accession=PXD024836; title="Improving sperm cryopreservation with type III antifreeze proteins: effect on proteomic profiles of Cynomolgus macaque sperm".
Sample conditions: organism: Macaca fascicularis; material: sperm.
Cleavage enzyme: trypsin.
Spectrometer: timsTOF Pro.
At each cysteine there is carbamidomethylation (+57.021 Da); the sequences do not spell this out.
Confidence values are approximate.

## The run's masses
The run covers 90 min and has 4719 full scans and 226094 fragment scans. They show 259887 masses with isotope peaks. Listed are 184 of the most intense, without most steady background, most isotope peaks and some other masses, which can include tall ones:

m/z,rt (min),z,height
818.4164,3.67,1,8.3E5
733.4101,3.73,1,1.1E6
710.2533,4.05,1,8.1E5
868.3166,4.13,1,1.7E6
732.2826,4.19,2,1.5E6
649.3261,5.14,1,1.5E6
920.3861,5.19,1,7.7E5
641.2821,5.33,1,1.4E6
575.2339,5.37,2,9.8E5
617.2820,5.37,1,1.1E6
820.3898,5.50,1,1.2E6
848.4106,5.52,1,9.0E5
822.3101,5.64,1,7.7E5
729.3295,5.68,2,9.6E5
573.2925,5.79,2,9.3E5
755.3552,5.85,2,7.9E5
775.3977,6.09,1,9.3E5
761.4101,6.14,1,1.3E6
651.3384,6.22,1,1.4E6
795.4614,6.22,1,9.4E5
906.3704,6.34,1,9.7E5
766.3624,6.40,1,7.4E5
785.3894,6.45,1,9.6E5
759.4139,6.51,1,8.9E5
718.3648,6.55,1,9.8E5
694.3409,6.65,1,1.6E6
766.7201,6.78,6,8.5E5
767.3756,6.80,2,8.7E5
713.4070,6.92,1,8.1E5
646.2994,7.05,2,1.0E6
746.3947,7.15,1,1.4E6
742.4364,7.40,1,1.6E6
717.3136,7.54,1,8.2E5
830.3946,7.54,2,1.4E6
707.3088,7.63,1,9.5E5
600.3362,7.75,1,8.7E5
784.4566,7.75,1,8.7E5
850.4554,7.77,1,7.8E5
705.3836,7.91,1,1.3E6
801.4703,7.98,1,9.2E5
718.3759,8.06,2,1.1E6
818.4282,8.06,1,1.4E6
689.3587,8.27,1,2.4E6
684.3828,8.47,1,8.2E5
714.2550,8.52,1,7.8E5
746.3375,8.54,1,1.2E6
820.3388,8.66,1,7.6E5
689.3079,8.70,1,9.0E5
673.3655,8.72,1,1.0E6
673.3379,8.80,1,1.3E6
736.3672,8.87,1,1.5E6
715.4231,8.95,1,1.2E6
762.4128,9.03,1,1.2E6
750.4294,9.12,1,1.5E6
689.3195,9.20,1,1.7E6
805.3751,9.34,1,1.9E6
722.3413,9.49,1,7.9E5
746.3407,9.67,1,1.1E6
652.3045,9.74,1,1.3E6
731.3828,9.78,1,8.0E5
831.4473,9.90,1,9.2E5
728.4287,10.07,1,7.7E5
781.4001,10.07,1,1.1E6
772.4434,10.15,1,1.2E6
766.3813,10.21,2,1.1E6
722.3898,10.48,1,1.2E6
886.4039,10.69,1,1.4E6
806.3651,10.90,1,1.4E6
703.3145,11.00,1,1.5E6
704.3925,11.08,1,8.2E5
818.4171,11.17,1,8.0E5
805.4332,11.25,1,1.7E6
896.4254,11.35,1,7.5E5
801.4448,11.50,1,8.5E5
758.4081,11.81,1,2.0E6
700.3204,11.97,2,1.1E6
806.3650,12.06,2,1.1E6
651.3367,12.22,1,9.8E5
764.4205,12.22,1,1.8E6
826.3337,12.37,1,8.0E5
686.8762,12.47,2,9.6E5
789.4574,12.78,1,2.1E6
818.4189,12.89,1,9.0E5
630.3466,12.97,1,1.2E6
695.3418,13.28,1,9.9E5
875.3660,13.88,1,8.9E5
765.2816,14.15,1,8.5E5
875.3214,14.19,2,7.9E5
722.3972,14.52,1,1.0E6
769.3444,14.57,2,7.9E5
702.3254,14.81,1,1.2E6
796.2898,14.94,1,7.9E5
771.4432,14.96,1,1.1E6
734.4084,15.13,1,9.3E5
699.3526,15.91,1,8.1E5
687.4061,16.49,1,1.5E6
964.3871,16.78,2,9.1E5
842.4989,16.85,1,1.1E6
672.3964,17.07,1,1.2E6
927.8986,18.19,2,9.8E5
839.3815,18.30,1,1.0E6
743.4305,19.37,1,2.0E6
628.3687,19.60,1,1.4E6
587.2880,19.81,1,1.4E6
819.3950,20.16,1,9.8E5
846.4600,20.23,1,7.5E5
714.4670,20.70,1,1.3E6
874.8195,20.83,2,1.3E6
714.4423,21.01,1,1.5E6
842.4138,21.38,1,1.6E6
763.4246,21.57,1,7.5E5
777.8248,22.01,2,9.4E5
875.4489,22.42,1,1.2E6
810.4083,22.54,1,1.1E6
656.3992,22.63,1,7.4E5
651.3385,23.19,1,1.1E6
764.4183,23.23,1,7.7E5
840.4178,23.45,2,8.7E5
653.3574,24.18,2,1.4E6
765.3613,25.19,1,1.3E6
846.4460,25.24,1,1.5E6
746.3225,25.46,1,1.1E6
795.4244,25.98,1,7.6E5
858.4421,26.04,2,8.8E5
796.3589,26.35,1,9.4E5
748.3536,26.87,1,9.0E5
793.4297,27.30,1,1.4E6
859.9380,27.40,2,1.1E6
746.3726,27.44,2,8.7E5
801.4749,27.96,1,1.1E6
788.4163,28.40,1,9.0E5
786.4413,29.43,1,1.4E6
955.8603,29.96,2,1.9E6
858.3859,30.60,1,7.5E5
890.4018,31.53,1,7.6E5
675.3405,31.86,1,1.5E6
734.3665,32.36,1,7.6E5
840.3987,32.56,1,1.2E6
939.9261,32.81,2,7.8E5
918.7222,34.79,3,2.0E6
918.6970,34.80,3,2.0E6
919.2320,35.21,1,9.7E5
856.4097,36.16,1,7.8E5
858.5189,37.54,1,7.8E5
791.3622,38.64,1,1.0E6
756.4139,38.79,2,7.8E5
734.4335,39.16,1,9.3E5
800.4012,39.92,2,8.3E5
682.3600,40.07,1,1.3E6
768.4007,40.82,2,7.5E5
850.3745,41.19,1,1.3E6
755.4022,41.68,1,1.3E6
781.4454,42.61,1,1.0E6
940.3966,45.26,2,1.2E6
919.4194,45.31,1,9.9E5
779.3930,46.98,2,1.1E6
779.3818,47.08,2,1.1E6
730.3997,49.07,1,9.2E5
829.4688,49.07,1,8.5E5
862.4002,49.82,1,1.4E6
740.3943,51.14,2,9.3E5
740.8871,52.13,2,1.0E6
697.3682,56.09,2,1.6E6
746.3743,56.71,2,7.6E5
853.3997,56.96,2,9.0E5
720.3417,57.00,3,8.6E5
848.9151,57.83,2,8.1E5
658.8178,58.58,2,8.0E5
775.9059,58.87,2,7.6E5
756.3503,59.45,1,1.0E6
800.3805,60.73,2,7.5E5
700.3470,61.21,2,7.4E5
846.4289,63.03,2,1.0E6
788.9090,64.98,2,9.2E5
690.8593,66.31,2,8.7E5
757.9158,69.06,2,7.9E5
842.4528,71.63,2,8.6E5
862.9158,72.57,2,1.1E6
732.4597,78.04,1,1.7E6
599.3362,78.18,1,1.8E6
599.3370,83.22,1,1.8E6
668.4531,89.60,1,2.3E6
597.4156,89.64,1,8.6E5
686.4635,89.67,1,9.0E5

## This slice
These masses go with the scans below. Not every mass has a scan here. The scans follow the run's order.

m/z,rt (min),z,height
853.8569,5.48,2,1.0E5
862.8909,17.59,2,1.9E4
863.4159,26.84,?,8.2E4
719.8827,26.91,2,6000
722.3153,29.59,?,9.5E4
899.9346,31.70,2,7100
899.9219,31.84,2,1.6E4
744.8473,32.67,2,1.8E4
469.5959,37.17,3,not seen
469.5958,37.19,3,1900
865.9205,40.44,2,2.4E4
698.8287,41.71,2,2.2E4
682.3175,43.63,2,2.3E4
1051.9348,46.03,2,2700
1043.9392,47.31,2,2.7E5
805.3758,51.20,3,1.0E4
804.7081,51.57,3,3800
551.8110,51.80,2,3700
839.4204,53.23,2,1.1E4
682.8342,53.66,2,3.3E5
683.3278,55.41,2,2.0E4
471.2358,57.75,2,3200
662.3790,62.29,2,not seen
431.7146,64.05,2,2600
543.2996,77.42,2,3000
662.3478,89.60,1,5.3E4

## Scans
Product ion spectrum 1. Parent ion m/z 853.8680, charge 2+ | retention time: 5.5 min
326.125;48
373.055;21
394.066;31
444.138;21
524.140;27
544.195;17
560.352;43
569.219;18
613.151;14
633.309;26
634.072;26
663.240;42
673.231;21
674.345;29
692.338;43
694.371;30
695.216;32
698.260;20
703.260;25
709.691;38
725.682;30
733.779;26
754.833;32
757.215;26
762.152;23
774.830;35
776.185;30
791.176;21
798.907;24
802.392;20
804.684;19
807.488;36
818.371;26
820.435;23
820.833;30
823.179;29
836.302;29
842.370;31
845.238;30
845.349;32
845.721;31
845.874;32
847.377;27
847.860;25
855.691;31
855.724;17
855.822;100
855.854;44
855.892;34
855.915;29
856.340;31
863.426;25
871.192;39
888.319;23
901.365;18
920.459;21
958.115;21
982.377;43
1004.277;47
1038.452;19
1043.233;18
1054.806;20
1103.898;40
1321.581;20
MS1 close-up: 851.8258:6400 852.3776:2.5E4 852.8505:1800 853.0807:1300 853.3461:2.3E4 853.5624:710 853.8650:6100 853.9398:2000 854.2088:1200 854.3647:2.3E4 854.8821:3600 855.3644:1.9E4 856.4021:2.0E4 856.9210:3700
Call: GQNDEENTQETSQVK [good]
Assignments: y8 at 920.46, b5 at 544.20, b6 at 673.23, b8 at 888.32, y6-17 at 674.35, y7-17 at 802.39, prec-17^2 at 845.35

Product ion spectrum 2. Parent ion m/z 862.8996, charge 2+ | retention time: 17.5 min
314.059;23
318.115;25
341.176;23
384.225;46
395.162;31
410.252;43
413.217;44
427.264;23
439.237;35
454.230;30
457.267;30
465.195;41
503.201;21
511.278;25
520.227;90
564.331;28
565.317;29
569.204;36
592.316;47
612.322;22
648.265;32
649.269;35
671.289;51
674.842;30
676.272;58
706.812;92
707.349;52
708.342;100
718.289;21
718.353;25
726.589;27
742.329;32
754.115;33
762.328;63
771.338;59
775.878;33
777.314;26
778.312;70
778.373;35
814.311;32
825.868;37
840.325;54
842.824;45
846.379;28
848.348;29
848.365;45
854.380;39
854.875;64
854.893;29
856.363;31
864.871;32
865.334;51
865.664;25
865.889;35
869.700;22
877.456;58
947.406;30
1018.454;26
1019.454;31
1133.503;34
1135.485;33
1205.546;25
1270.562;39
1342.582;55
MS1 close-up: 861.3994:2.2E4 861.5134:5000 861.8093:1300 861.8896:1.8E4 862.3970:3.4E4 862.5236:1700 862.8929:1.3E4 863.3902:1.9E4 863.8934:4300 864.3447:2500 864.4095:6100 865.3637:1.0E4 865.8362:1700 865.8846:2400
Call: AIQAAHDAVAQEGQCR [firm]
Assignments: y4 at 520.23, y5 at 649.27, y7 at 848.37, y9 at 1018.45, y10 at 1133.50, y11 at 1270.56, y12^2 at 671.29, y13^2 at 706.81, b4 at 384.23, b6 at 592.32, b7 at 707.35, b8 at 778.37, b9 at 877.46, b9^2 at 439.24, y4-17 at 503.20, y14-17^2 at 762.33, prec-17^2 at 854.38, internal-AAHD at 395.16, prec-17^2 isotope at 854.88, y9 isotope at 1019.45

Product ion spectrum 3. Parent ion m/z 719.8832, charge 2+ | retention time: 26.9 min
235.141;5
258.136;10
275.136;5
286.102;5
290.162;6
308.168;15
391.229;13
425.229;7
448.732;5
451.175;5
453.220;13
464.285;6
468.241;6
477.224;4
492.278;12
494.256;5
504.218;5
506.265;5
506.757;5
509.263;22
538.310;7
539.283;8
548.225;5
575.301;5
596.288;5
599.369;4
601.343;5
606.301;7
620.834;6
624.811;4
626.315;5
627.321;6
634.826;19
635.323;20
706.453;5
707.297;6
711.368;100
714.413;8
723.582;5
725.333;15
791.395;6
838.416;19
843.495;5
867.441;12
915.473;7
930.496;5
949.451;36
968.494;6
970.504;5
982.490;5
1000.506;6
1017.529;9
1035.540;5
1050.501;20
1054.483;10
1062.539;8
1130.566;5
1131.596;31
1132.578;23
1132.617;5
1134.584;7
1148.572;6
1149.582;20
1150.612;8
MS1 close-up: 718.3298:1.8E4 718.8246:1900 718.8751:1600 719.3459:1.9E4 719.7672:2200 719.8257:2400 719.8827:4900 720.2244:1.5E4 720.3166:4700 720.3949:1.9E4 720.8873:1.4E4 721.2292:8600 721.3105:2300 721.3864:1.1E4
Call: GIHPT[Dehydrated]IISESFQK [fair]
Assignments: y4 at 509.26, y6 at 725.33, y7 at 838.42, y10 at 1131.60, y11^2 at 634.83, b3 at 308.17, b6 at 601.34, b7 at 714.41, b9 at 930.50, b10 at 1017.53, y11-17^2 at 626.32, b3-18 at 290.16, prec-17^2 at 711.37, internal-SESF at 451.18, y11^2 isotope at 635.32

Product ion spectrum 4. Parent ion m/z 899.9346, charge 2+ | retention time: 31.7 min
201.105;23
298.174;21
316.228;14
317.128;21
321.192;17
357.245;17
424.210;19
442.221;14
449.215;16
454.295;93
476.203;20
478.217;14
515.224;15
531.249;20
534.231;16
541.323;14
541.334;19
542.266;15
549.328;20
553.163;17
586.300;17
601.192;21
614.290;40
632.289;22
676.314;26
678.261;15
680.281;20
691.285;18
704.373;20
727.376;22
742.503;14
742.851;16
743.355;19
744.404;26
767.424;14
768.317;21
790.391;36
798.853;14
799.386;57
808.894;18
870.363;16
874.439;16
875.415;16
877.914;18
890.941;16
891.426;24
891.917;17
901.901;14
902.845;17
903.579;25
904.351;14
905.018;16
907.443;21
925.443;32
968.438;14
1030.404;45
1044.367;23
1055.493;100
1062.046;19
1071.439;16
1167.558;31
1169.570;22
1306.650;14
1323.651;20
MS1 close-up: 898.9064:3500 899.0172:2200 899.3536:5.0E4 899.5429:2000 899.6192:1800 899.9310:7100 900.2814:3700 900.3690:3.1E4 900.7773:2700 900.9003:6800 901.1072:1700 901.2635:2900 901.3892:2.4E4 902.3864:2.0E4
Call: TTICGVLECSHSPPLK [good]
Assignments: y3 at 357.25, y4 at 454.30, y5 at 541.33, y8 at 925.44, y10 at 1167.56, y12 at 1323.65, b4 at 476.20, b6 at 632.29, b8 at 874.44, y8-18 at 907.44, y12-17 at 1306.65, b3-18 at 298.17, b5-18 at 515.22, b6-18 at 614.29, b7-18 at 727.38, prec-18^2 at 890.94, prec-17^2 at 891.43

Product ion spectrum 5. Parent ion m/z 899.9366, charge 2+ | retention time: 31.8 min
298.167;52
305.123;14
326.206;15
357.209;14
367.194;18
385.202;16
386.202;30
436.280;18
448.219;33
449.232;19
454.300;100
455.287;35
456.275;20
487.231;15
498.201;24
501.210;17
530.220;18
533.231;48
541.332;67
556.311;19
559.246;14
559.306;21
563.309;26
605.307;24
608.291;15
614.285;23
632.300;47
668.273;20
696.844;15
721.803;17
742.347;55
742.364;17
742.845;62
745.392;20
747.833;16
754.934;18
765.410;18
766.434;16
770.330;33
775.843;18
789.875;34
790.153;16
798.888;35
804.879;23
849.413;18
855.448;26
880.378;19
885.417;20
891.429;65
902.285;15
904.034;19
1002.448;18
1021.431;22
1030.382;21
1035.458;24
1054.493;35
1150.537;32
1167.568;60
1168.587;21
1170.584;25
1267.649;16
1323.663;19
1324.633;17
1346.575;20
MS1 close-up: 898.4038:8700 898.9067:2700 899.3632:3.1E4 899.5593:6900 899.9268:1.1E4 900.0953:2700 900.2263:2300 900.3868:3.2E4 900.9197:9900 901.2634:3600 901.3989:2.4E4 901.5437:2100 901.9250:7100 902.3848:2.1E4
The same precursor as scan 4 and at about the same time. Recurring here: scan 4's b6, y4, y5, y10 and y12.
Call: TTICGVLECSHSPPLK [firm]
Assignments: y4 at 454.30, y5 at 541.33, y7 at 765.41, y9 at 1054.49, y10 at 1167.57, y12 at 1323.66, y13^2 at 742.35, y14^2 at 798.89, y15^2 at 849.41, b5 at 533.23, b6 at 632.30, b7 at 745.39, b13^2 at 721.80, b14^2 at 770.33, y10-17 at 1150.54, y14-18^2 at 789.88, b3-18 at 298.17, b6-18 at 614.29, prec-17^2 at 891.43, y13^2 isotope at 742.85

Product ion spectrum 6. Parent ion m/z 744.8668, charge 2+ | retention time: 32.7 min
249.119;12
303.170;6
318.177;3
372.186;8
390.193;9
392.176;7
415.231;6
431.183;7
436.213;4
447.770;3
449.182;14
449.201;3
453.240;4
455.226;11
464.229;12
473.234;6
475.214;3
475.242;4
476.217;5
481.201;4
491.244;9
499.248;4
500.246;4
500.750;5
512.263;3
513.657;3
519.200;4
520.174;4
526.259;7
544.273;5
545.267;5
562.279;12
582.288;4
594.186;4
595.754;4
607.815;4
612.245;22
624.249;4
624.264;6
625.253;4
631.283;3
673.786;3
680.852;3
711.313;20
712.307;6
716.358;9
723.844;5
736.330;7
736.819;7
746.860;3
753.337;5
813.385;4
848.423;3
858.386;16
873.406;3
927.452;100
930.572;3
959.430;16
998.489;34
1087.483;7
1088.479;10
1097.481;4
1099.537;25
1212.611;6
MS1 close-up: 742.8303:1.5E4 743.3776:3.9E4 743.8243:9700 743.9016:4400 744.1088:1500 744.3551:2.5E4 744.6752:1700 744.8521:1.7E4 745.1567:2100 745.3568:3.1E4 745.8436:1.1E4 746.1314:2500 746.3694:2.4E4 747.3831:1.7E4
Call: EFLTAPNQLGDQR [good]
Assignments: y2 at 303.17, y6 at 716.36, y8 at 927.45, y8^2 at 464.23, y9 at 998.49, y10 at 1099.54, y11 at 1212.61, b3 at 390.19, b4 at 491.24, b5 at 562.28, y8-18^2 at 455.23, b3-18 at 372.19, b4-18 at 473.23, b5-18 at 544.27, a2 at 249.12, internal-PNQL at 453.24
Further peaks fit a co-eluting peptide: AGLCQTFVYGGCR (2+, m/z 744.83): y5 at 612.25, y6 at 711.31, y7 at 858.39, y8 at 959.43, y9 at 1087.48

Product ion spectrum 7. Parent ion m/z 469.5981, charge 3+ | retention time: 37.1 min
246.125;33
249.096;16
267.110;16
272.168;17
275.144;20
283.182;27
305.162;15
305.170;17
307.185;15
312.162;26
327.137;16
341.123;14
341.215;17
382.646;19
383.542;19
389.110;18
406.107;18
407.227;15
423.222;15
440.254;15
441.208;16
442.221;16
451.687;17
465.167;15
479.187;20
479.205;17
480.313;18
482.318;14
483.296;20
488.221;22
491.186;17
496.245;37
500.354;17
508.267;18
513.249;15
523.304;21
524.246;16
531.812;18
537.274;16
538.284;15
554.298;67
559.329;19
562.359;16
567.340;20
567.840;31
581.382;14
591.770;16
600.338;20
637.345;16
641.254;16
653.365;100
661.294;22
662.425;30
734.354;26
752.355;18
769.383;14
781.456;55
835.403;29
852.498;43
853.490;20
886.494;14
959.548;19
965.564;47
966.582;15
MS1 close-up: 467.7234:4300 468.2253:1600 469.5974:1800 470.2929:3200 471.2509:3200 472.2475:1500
Call: CLAPLAKVIHER [firm]
Assignments: y4 at 554.30, y5 at 653.37, y6 at 781.46, y7 at 852.50, y8 at 965.56, y8^2 at 483.30, y9^2 at 531.81, y10^2 at 567.34, b4 at 442.22, b8 at 853.49, b9 at 966.58, y4-17 at 537.27, y9-17^2 at 523.30, a2 at 246.13

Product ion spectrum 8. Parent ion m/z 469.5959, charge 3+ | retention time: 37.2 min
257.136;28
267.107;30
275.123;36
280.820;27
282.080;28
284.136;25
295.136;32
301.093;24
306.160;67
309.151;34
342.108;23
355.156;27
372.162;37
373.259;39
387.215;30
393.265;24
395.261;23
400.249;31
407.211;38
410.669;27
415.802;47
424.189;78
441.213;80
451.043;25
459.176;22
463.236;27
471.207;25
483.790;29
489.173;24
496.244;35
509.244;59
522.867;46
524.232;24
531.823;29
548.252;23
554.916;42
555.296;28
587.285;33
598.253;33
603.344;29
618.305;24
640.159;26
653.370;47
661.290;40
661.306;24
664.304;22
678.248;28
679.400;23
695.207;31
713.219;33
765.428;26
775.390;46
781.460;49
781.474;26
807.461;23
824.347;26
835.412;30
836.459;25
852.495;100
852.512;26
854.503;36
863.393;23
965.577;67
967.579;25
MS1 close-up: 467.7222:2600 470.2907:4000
Same precursor as scan 7 and at about the same time. The peaks in common include scan 7's y5, y6, y7, y8 and y9^2.
Call: CLAPLAKVIHER [firm]
Assignments: y3 at 441.21, y5 at 653.37, y6 at 781.47, y7 at 852.51, y8 at 965.58, y9^2 at 531.82, b5 at 555.30, b9^2 at 483.79, y3-17 at 424.19, b8-17 at 836.46

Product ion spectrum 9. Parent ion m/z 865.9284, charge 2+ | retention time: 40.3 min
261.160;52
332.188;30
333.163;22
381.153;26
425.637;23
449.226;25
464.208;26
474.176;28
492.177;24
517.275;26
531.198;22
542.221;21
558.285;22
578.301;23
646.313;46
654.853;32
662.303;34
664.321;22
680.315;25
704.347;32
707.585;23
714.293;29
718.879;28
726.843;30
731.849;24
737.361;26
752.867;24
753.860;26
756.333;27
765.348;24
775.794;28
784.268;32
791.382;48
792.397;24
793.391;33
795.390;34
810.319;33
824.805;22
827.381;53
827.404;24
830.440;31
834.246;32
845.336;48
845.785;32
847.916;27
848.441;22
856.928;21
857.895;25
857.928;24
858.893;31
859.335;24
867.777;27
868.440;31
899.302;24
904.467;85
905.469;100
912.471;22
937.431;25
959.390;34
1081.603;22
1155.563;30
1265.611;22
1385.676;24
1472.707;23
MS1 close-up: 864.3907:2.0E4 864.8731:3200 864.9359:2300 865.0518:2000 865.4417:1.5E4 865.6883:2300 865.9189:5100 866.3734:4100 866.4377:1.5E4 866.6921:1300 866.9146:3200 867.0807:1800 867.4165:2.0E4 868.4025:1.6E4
Call: FISTQSYLSEVSGGQK [fair]
Assignments: y3 at 332.19, y7 at 704.35, y8 at 791.38, y9 at 904.47, y15^2 at 792.40, b2 at 261.16, b6 at 664.32, b7 at 827.40, y6-17 at 558.29, y12-17 at 1265.61, y14-18^2 at 726.84, b6-18 at 646.31, prec-18^2 at 856.93

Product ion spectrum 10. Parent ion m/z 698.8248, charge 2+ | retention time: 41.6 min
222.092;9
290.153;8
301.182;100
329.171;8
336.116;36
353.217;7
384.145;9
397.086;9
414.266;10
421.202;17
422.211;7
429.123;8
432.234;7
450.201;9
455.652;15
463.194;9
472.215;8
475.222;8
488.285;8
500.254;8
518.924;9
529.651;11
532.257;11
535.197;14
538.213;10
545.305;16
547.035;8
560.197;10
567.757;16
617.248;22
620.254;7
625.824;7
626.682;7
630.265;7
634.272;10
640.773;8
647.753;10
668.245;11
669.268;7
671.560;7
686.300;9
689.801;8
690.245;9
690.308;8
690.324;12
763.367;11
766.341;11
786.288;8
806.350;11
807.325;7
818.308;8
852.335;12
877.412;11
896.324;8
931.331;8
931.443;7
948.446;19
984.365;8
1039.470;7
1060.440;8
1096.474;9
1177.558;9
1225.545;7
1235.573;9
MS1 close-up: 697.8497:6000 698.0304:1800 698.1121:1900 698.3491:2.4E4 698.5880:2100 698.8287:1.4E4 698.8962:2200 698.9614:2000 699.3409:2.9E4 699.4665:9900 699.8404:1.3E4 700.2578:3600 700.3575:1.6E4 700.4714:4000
Call: YGDLANW[Dioxidation]MIPGK [good]
Assignments: y3 at 301.18, y4 at 414.27, y5 at 545.31, y6 at 763.37, y7 at 877.41, y8 at 948.45, b3 at 336.12, b6 at 634.27, b7 at 852.34, b9 at 1096.47, b6-17 at 617.25, prec-17^2 at 690.31, internal-W[Dioxidation]MI at 463.19

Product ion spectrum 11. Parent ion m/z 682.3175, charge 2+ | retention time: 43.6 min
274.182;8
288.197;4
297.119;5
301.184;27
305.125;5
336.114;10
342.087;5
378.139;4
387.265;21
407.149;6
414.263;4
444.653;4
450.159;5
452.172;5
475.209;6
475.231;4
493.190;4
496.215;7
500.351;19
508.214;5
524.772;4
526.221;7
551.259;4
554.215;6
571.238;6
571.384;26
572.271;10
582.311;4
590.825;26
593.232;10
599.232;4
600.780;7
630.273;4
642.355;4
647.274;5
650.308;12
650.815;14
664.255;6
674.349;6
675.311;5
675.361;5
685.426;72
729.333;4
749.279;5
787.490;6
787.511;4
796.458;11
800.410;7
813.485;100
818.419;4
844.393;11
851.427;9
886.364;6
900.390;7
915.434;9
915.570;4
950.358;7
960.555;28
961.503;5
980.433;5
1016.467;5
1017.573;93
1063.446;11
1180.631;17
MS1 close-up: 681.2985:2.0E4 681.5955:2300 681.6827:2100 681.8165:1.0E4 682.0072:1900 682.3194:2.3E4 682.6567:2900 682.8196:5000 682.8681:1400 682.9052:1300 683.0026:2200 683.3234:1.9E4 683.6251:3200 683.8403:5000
Call: YGDLAN[Ammonia-loss]WM[Oxidation]IPGK [speculative]; else YGDLAN[Ammonia-loss]W[Oxidation]MIPGK [speculative]
The site of the modification is ambiguous.
Assignments for the leading candidate: y3 at 301.18, y4 at 414.26, y7 at 844.39, y8 at 915.43, y10^2 at 572.27, y11^2 at 600.78, b3 at 336.11, b8 at 950.36, b9 at 1063.45, y8-64 at 851.43, b6-18 at 599.23, b8-64 at 886.36

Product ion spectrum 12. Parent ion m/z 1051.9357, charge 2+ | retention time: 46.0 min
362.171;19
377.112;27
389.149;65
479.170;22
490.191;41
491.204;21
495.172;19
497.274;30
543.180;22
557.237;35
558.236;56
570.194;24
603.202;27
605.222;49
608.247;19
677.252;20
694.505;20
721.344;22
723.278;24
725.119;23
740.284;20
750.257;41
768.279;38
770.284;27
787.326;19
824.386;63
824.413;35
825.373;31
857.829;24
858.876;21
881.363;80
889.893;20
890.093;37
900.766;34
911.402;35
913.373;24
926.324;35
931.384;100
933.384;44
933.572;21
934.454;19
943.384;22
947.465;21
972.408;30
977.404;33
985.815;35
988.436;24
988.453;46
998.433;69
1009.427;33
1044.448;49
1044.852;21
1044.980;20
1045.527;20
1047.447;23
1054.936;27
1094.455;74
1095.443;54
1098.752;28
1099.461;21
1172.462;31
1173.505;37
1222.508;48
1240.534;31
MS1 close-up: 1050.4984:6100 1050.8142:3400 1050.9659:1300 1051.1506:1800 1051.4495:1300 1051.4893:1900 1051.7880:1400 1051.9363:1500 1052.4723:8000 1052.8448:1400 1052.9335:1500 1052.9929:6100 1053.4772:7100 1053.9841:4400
Call: none found

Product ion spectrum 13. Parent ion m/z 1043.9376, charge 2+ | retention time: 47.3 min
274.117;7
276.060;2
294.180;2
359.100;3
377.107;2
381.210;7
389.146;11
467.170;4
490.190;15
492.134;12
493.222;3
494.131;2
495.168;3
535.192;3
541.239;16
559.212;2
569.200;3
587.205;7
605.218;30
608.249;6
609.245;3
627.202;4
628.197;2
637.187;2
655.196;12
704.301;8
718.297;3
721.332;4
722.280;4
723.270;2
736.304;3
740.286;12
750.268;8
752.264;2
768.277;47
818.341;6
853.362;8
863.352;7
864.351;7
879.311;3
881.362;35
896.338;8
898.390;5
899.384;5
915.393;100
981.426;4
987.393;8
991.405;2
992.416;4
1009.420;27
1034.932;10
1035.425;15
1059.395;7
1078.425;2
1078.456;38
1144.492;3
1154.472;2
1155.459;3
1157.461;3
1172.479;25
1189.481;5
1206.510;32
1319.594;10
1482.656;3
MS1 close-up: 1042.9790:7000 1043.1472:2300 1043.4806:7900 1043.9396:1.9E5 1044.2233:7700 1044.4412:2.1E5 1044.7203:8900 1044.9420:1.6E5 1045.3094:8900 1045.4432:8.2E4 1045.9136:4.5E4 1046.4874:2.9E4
Call: ICDTDYIQYPNYCSFK [firm]
Assignments: y2 at 294.18, y3 at 381.21, y4 at 541.24, y5 at 704.30, y6 at 818.34, y7 at 915.39, y8 at 1078.46, y9 at 1206.51, y10 at 1319.59, y11 at 1482.66, y15^2 at 987.39, b2 at 274.12, b3 at 389.15, b4 at 490.19, b5 at 605.22, b6 at 768.28, b7 at 881.36, b8 at 1009.42, b9 at 1172.48, y9-17 at 1189.48, b5-18 at 587.21, b6-18 at 750.27, b7-18 at 863.35, b8-18 at 991.41, b9-18 at 1154.47, b9-17 at 1155.46, a6 at 740.29, a7 at 853.36, a8 at 981.43, a9 at 1144.49, prec-18^2 at 1034.93, prec-17^2 at 1035.43, internal-CD at 276.06, internal-CDT-18 at 359.10, internal-CDT at 377.11, internal-CDTD at 492.13, internal-TDYI at 493.22, internal-DTDY at 495.17, internal-PNYC at 535.19, b7-18 isotope at 864.35

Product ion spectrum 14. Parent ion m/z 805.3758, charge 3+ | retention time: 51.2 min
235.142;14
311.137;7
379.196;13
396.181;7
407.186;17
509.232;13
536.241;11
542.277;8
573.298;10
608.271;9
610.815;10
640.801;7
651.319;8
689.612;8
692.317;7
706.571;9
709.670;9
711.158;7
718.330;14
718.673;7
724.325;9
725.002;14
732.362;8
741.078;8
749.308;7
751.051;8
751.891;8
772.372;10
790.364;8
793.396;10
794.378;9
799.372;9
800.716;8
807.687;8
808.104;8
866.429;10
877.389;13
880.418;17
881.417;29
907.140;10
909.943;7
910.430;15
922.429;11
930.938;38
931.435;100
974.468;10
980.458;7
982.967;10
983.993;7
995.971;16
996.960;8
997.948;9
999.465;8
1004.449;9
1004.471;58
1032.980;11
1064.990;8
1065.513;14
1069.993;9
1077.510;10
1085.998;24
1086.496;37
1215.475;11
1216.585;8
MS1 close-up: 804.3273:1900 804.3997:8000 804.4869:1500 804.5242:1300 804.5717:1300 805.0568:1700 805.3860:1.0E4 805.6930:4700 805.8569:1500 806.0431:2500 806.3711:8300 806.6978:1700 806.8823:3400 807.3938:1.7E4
Call: GSVYFTCTK[Carbamyl]IHSLSPWCATR [speculative]
Assignments: y6 at 790.36, y7 at 877.39, y9 at 1077.51, y14^2 at 880.42, y15^2 at 930.94, y16^2 at 1004.47, y17^2 at 1086.00, b4 at 407.19, b18^2 at 1069.99, y15-17^2 at 922.43, y16-17^2 at 995.97, b5-18 at 536.24, a4 at 379.20, prec-18^3 at 799.37, y17^2 isotope at 1086.50

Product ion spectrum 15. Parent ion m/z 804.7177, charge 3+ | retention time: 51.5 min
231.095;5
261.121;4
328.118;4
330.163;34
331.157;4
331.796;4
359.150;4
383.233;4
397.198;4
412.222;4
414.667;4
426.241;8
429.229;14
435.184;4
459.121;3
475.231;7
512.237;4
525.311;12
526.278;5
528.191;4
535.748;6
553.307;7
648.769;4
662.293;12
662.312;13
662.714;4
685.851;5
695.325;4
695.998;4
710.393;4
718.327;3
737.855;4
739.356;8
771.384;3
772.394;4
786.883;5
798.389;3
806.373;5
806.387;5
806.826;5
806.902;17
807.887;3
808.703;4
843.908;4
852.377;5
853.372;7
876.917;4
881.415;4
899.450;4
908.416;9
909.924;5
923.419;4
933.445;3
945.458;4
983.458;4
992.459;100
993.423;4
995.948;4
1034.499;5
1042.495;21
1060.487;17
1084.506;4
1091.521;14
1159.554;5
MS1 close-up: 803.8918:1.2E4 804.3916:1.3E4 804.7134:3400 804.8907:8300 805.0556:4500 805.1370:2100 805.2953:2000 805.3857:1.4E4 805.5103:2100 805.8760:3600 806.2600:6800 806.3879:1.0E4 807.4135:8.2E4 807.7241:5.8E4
Call: TEVVPALDDLNSHVTCSVYHR [good]
Assignments: y3 at 475.23, y15^2 at 908.42, y17^2 at 992.46, y19^2 at 1091.52, b2 at 231.10, b3 at 330.16, b4 at 429.23, b5 at 526.28, b7 at 710.39, y17-18^2 at 983.46

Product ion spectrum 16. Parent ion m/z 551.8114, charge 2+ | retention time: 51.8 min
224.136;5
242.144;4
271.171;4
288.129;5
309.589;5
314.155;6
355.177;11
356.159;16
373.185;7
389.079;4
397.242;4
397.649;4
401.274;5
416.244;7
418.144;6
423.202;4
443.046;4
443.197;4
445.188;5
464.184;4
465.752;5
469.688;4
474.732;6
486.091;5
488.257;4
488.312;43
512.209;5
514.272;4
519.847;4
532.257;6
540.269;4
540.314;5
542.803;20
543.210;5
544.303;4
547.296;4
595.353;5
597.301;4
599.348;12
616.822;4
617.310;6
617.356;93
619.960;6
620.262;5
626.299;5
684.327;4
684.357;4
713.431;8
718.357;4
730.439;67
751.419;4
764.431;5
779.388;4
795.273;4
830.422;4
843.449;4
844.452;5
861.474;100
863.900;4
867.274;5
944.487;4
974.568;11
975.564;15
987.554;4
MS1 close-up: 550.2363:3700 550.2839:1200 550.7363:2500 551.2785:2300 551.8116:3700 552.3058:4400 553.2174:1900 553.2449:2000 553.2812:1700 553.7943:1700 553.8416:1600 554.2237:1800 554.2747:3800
Call: QLMLESIIR [firm]
Assignments: y4 at 488.31, y5 at 617.36, y6 at 730.44, y7 at 861.47, y8 at 974.57, b2 at 242.14, b3 at 373.19, y2-17 at 271.17, y5-18 at 599.35, y7-18 at 843.45, y7-17 at 844.45, b2-18 at 224.14, b3-18 at 355.18, b3-17 at 356.16, b5-18 at 597.30, b6-18 at 684.33, prec-18^2 at 542.80

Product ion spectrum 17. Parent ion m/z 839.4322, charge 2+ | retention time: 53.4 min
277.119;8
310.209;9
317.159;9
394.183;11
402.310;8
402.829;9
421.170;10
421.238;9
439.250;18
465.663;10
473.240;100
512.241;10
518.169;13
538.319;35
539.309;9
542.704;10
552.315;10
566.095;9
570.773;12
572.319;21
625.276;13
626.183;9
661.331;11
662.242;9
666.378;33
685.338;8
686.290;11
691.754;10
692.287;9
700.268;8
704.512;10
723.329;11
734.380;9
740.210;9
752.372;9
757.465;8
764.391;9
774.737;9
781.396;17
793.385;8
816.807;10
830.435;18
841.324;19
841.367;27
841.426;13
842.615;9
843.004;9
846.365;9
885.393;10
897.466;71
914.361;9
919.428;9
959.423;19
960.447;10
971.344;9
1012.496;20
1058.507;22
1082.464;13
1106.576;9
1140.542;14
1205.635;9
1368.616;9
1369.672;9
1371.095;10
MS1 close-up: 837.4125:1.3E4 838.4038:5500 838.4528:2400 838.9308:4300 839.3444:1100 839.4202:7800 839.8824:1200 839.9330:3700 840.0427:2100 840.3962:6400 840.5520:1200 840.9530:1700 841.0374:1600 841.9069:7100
Call: PLVEVQDPVEVPSGGR [firm]
Assignments: y5 at 473.24, y6 at 572.32, y9 at 897.47, y10 at 1012.50, y11 at 1140.54, y11^2 at 570.77, y14^2 at 734.38, b3 at 310.21, b4 at 439.25, b5 at 538.32, b6 at 666.38, b7 at 781.40, b10 at 1106.58, b11 at 1205.64, b4-18 at 421.24, b7-17 at 764.39, prec-18^2 at 830.44

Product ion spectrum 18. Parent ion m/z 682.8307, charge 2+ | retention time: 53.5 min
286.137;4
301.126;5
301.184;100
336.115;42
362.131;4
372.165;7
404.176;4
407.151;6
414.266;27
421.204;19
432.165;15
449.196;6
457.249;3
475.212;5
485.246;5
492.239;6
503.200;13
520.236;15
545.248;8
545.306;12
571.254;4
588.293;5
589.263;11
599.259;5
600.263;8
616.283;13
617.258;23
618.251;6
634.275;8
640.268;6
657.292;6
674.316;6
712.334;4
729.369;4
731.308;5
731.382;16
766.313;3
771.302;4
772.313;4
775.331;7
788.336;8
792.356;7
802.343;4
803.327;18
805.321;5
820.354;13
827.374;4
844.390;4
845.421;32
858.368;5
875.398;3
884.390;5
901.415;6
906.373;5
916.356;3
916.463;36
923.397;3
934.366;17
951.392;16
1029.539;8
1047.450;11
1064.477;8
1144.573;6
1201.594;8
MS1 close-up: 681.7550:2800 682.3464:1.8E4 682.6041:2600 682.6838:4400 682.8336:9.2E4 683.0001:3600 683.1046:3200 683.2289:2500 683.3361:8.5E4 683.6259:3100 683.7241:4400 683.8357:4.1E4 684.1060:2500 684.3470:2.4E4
Relative to scan 10, the neutral mass is about 31.99 Da lighter. Recurring here: scan 10's b3, b6, y3, y4 and y5. Moved by the same mass: that scan's b7 to 820.35, b9 to 1064.48, y6 to 731.38, y7 to 845.42, y8 to 916.46.
Call: YGDLANWMIPGK [firm]
Assignments: y3 at 301.18, y4 at 414.27, y5 at 545.31, y6 at 731.38, y7 at 845.42, y8 at 916.46, y9 at 1029.54, y10 at 1144.57, y11 at 1201.59, b3 at 336.12, b4 at 449.20, b5 at 520.24, b6 at 634.28, b7 at 820.35, b8 at 951.39, b9 at 1064.48, b7-18 at 802.34, b7-17 at 803.33, b8-17 at 934.37, b9-17 at 1047.45, a4 at 421.20, a5 at 492.24, a7 at 792.36, a8 at 923.40, prec-17^2 at 674.32, internal-GDL at 286.14, internal-NW at 301.13, internal-ANW at 372.17, internal-NWM at 432.17, internal-LANW at 485.25, internal-ANWM at 503.20, internal-NWMI at 545.25

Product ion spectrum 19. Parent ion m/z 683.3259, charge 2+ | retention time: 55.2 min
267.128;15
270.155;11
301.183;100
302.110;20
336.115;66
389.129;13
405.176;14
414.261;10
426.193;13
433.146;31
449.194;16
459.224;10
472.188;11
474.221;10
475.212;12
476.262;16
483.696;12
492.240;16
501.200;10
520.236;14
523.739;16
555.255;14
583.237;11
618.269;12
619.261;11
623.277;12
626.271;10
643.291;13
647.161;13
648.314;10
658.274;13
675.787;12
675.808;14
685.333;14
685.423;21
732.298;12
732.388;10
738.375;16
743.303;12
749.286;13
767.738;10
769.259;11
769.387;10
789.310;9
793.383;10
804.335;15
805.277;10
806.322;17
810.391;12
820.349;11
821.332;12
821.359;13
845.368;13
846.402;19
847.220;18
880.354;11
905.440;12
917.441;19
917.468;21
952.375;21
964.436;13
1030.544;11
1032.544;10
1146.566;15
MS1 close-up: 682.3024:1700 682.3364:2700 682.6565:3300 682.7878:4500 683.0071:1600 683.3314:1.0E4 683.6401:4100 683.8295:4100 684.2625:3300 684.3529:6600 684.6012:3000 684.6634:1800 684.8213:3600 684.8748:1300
Against scan 18, this peptide measures about 0.99 Da heavier. Shared peaks include scan 18's b3, b4, b5, y3 and y4. Moved by the same mass: scan 18's b7 to 821.36, b8 to 952.38, y7 to 846.40, y8 to 917.47, y9 to 1030.54.
Call: YGDLAN[Deamidated]WMIPGK [good]
Assignments: y3 at 301.18, y4 at 414.26, y7 at 846.40, y8 at 917.47, y8^2 at 459.22, y9 at 1030.54, b3 at 336.12, b4 at 449.19, b5 at 520.24, b7 at 821.36, b8 at 952.38, a5 at 492.24, internal-N[Deamidated]WM at 433.15

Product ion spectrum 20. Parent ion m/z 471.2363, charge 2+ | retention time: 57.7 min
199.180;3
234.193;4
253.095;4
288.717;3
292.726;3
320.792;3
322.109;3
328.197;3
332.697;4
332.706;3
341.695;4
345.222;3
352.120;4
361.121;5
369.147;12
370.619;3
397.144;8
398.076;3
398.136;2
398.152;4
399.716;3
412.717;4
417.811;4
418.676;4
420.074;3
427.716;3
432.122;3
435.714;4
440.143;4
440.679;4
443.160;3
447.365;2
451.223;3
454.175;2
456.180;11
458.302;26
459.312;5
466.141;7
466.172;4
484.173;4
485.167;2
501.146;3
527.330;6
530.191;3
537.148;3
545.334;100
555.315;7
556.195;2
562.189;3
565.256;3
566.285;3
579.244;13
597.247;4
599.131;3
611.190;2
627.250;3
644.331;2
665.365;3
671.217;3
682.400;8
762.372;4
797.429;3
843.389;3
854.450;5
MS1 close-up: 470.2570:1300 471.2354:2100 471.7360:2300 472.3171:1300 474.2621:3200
Call: SGDHSIIGR [firm]
Assignments: y3 at 345.22, y4 at 458.30, y5 at 545.33, y6 at 682.40, y6^2 at 341.70, y7 at 797.43, y8 at 854.45, y8^2 at 427.72, b4 at 397.14, b5 at 484.17, b6 at 597.25, y3-17 at 328.20, y5-18 at 527.33, y6-17 at 665.37, y6-18^2 at 332.70, b5-18 at 466.17, b6-18 at 579.24, a4 at 369.15, a5 at 456.18

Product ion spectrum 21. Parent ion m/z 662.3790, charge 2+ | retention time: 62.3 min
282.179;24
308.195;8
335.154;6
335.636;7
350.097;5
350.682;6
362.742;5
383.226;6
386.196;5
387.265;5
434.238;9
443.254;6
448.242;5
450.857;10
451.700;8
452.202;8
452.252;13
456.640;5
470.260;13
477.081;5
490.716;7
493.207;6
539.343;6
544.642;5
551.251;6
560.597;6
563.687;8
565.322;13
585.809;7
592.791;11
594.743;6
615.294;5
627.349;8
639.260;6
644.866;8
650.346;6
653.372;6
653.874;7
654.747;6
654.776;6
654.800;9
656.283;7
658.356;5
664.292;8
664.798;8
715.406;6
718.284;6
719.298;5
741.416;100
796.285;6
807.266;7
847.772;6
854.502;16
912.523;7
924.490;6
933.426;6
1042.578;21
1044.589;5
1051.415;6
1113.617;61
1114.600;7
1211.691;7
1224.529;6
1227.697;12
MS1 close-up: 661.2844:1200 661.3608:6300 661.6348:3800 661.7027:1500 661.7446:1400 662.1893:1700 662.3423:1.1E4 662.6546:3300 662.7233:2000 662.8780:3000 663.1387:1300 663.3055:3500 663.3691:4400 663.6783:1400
Call: PIASTLPELVQR [fair]
Assignments: y6 at 741.42, y7 at 854.50, y9 at 1042.58, y10 at 1113.62, b3 at 282.18, b5 at 470.26, prec-18^2 at 653.37, prec-18^2 isotope at 653.87

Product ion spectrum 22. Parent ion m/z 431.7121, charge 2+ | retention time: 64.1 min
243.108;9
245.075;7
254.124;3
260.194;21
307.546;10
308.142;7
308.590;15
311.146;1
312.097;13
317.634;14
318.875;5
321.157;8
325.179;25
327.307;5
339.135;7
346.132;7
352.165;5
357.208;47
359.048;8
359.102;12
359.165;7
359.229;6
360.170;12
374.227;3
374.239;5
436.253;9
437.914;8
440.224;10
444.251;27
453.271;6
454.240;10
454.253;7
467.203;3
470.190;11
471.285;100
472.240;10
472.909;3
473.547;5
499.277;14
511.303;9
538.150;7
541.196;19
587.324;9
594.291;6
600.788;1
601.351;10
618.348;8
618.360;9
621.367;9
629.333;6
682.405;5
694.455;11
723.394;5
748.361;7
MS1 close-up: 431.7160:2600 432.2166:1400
Call: DEFPNLK [good]
Assignments: y2 at 260.19, y3 at 374.24, y4 at 471.29, y5 at 618.36, b2 at 245.08, y3-17 at 357.21, y4-17 at 454.25, internal-FPN at 359.17

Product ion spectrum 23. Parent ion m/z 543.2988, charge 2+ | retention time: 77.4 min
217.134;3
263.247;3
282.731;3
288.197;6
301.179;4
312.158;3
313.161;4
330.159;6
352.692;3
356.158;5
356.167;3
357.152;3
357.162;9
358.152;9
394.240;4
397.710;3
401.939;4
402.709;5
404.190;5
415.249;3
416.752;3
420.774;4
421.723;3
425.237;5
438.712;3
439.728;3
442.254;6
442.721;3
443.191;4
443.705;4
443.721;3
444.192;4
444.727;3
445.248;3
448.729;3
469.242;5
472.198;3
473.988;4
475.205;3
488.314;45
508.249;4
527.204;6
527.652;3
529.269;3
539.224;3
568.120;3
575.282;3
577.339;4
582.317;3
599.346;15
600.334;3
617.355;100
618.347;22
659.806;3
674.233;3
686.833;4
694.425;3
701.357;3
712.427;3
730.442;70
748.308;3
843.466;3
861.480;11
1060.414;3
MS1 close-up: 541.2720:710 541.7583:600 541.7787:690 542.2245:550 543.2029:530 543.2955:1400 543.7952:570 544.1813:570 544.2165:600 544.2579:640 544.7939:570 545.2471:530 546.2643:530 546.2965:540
Against scan 16, the neutral mass is about 17.03 Da lighter. Recurring here: that scan's y4, y5, y6 and y7. Shifted by that mass: that scan's b3 to 356.16.
Call: [Gln->pyro-Glu]-QLMLESIIR [firm]
Assignments: y2 at 288.20, y4 at 488.31, y5 at 617.36, y6 at 730.44, y7 at 861.48, b3 at 356.16, b4 at 469.24, y5-18 at 599.35, y5-17 at 600.33, y6-18 at 712.43, y7-18 at 843.47

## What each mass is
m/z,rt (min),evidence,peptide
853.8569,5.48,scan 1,GQNDEENTQETSQVK
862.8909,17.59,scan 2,AIQAAHDAVAQEGQCR
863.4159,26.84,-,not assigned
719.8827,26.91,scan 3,GIHPT[Dehydrated]IISESFQK (uncertain)
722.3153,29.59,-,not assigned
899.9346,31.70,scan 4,TTICGVLECSHSPPLK
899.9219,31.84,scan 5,TTICGVLECSHSPPLK
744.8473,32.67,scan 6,EFLTAPNQLGDQR
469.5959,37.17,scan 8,CLAPLAKVIHER
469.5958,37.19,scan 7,CLAPLAKVIHER
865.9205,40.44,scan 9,FISTQSYLSEVSGGQK (uncertain)
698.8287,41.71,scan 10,YGDLANW[Dioxidation]MIPGK
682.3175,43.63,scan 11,YGDLAN[Ammonia-loss]WM[Oxidation]IPGK (only a guess)
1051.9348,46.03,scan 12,not assigned
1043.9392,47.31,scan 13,ICDTDYIQYPNYCSFK
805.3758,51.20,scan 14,GSVYFTCTK[Carbamyl]IHSLSPWCATR (only a guess)
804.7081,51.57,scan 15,TEVVPALDDLNSHVTCSVYHR
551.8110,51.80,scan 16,QLMLESIIR
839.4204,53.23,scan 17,PLVEVQDPVEVPSGGR
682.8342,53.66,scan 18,YGDLANWMIPGK
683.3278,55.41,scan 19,YGDLAN[Deamidated]WMIPGK
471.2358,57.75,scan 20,SGDHSIIGR
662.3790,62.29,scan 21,PIASTLPELVQR (uncertain)
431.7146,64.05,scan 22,DEFPNLK
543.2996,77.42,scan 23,[Gln->pyro-Glu]-QLMLESIIR
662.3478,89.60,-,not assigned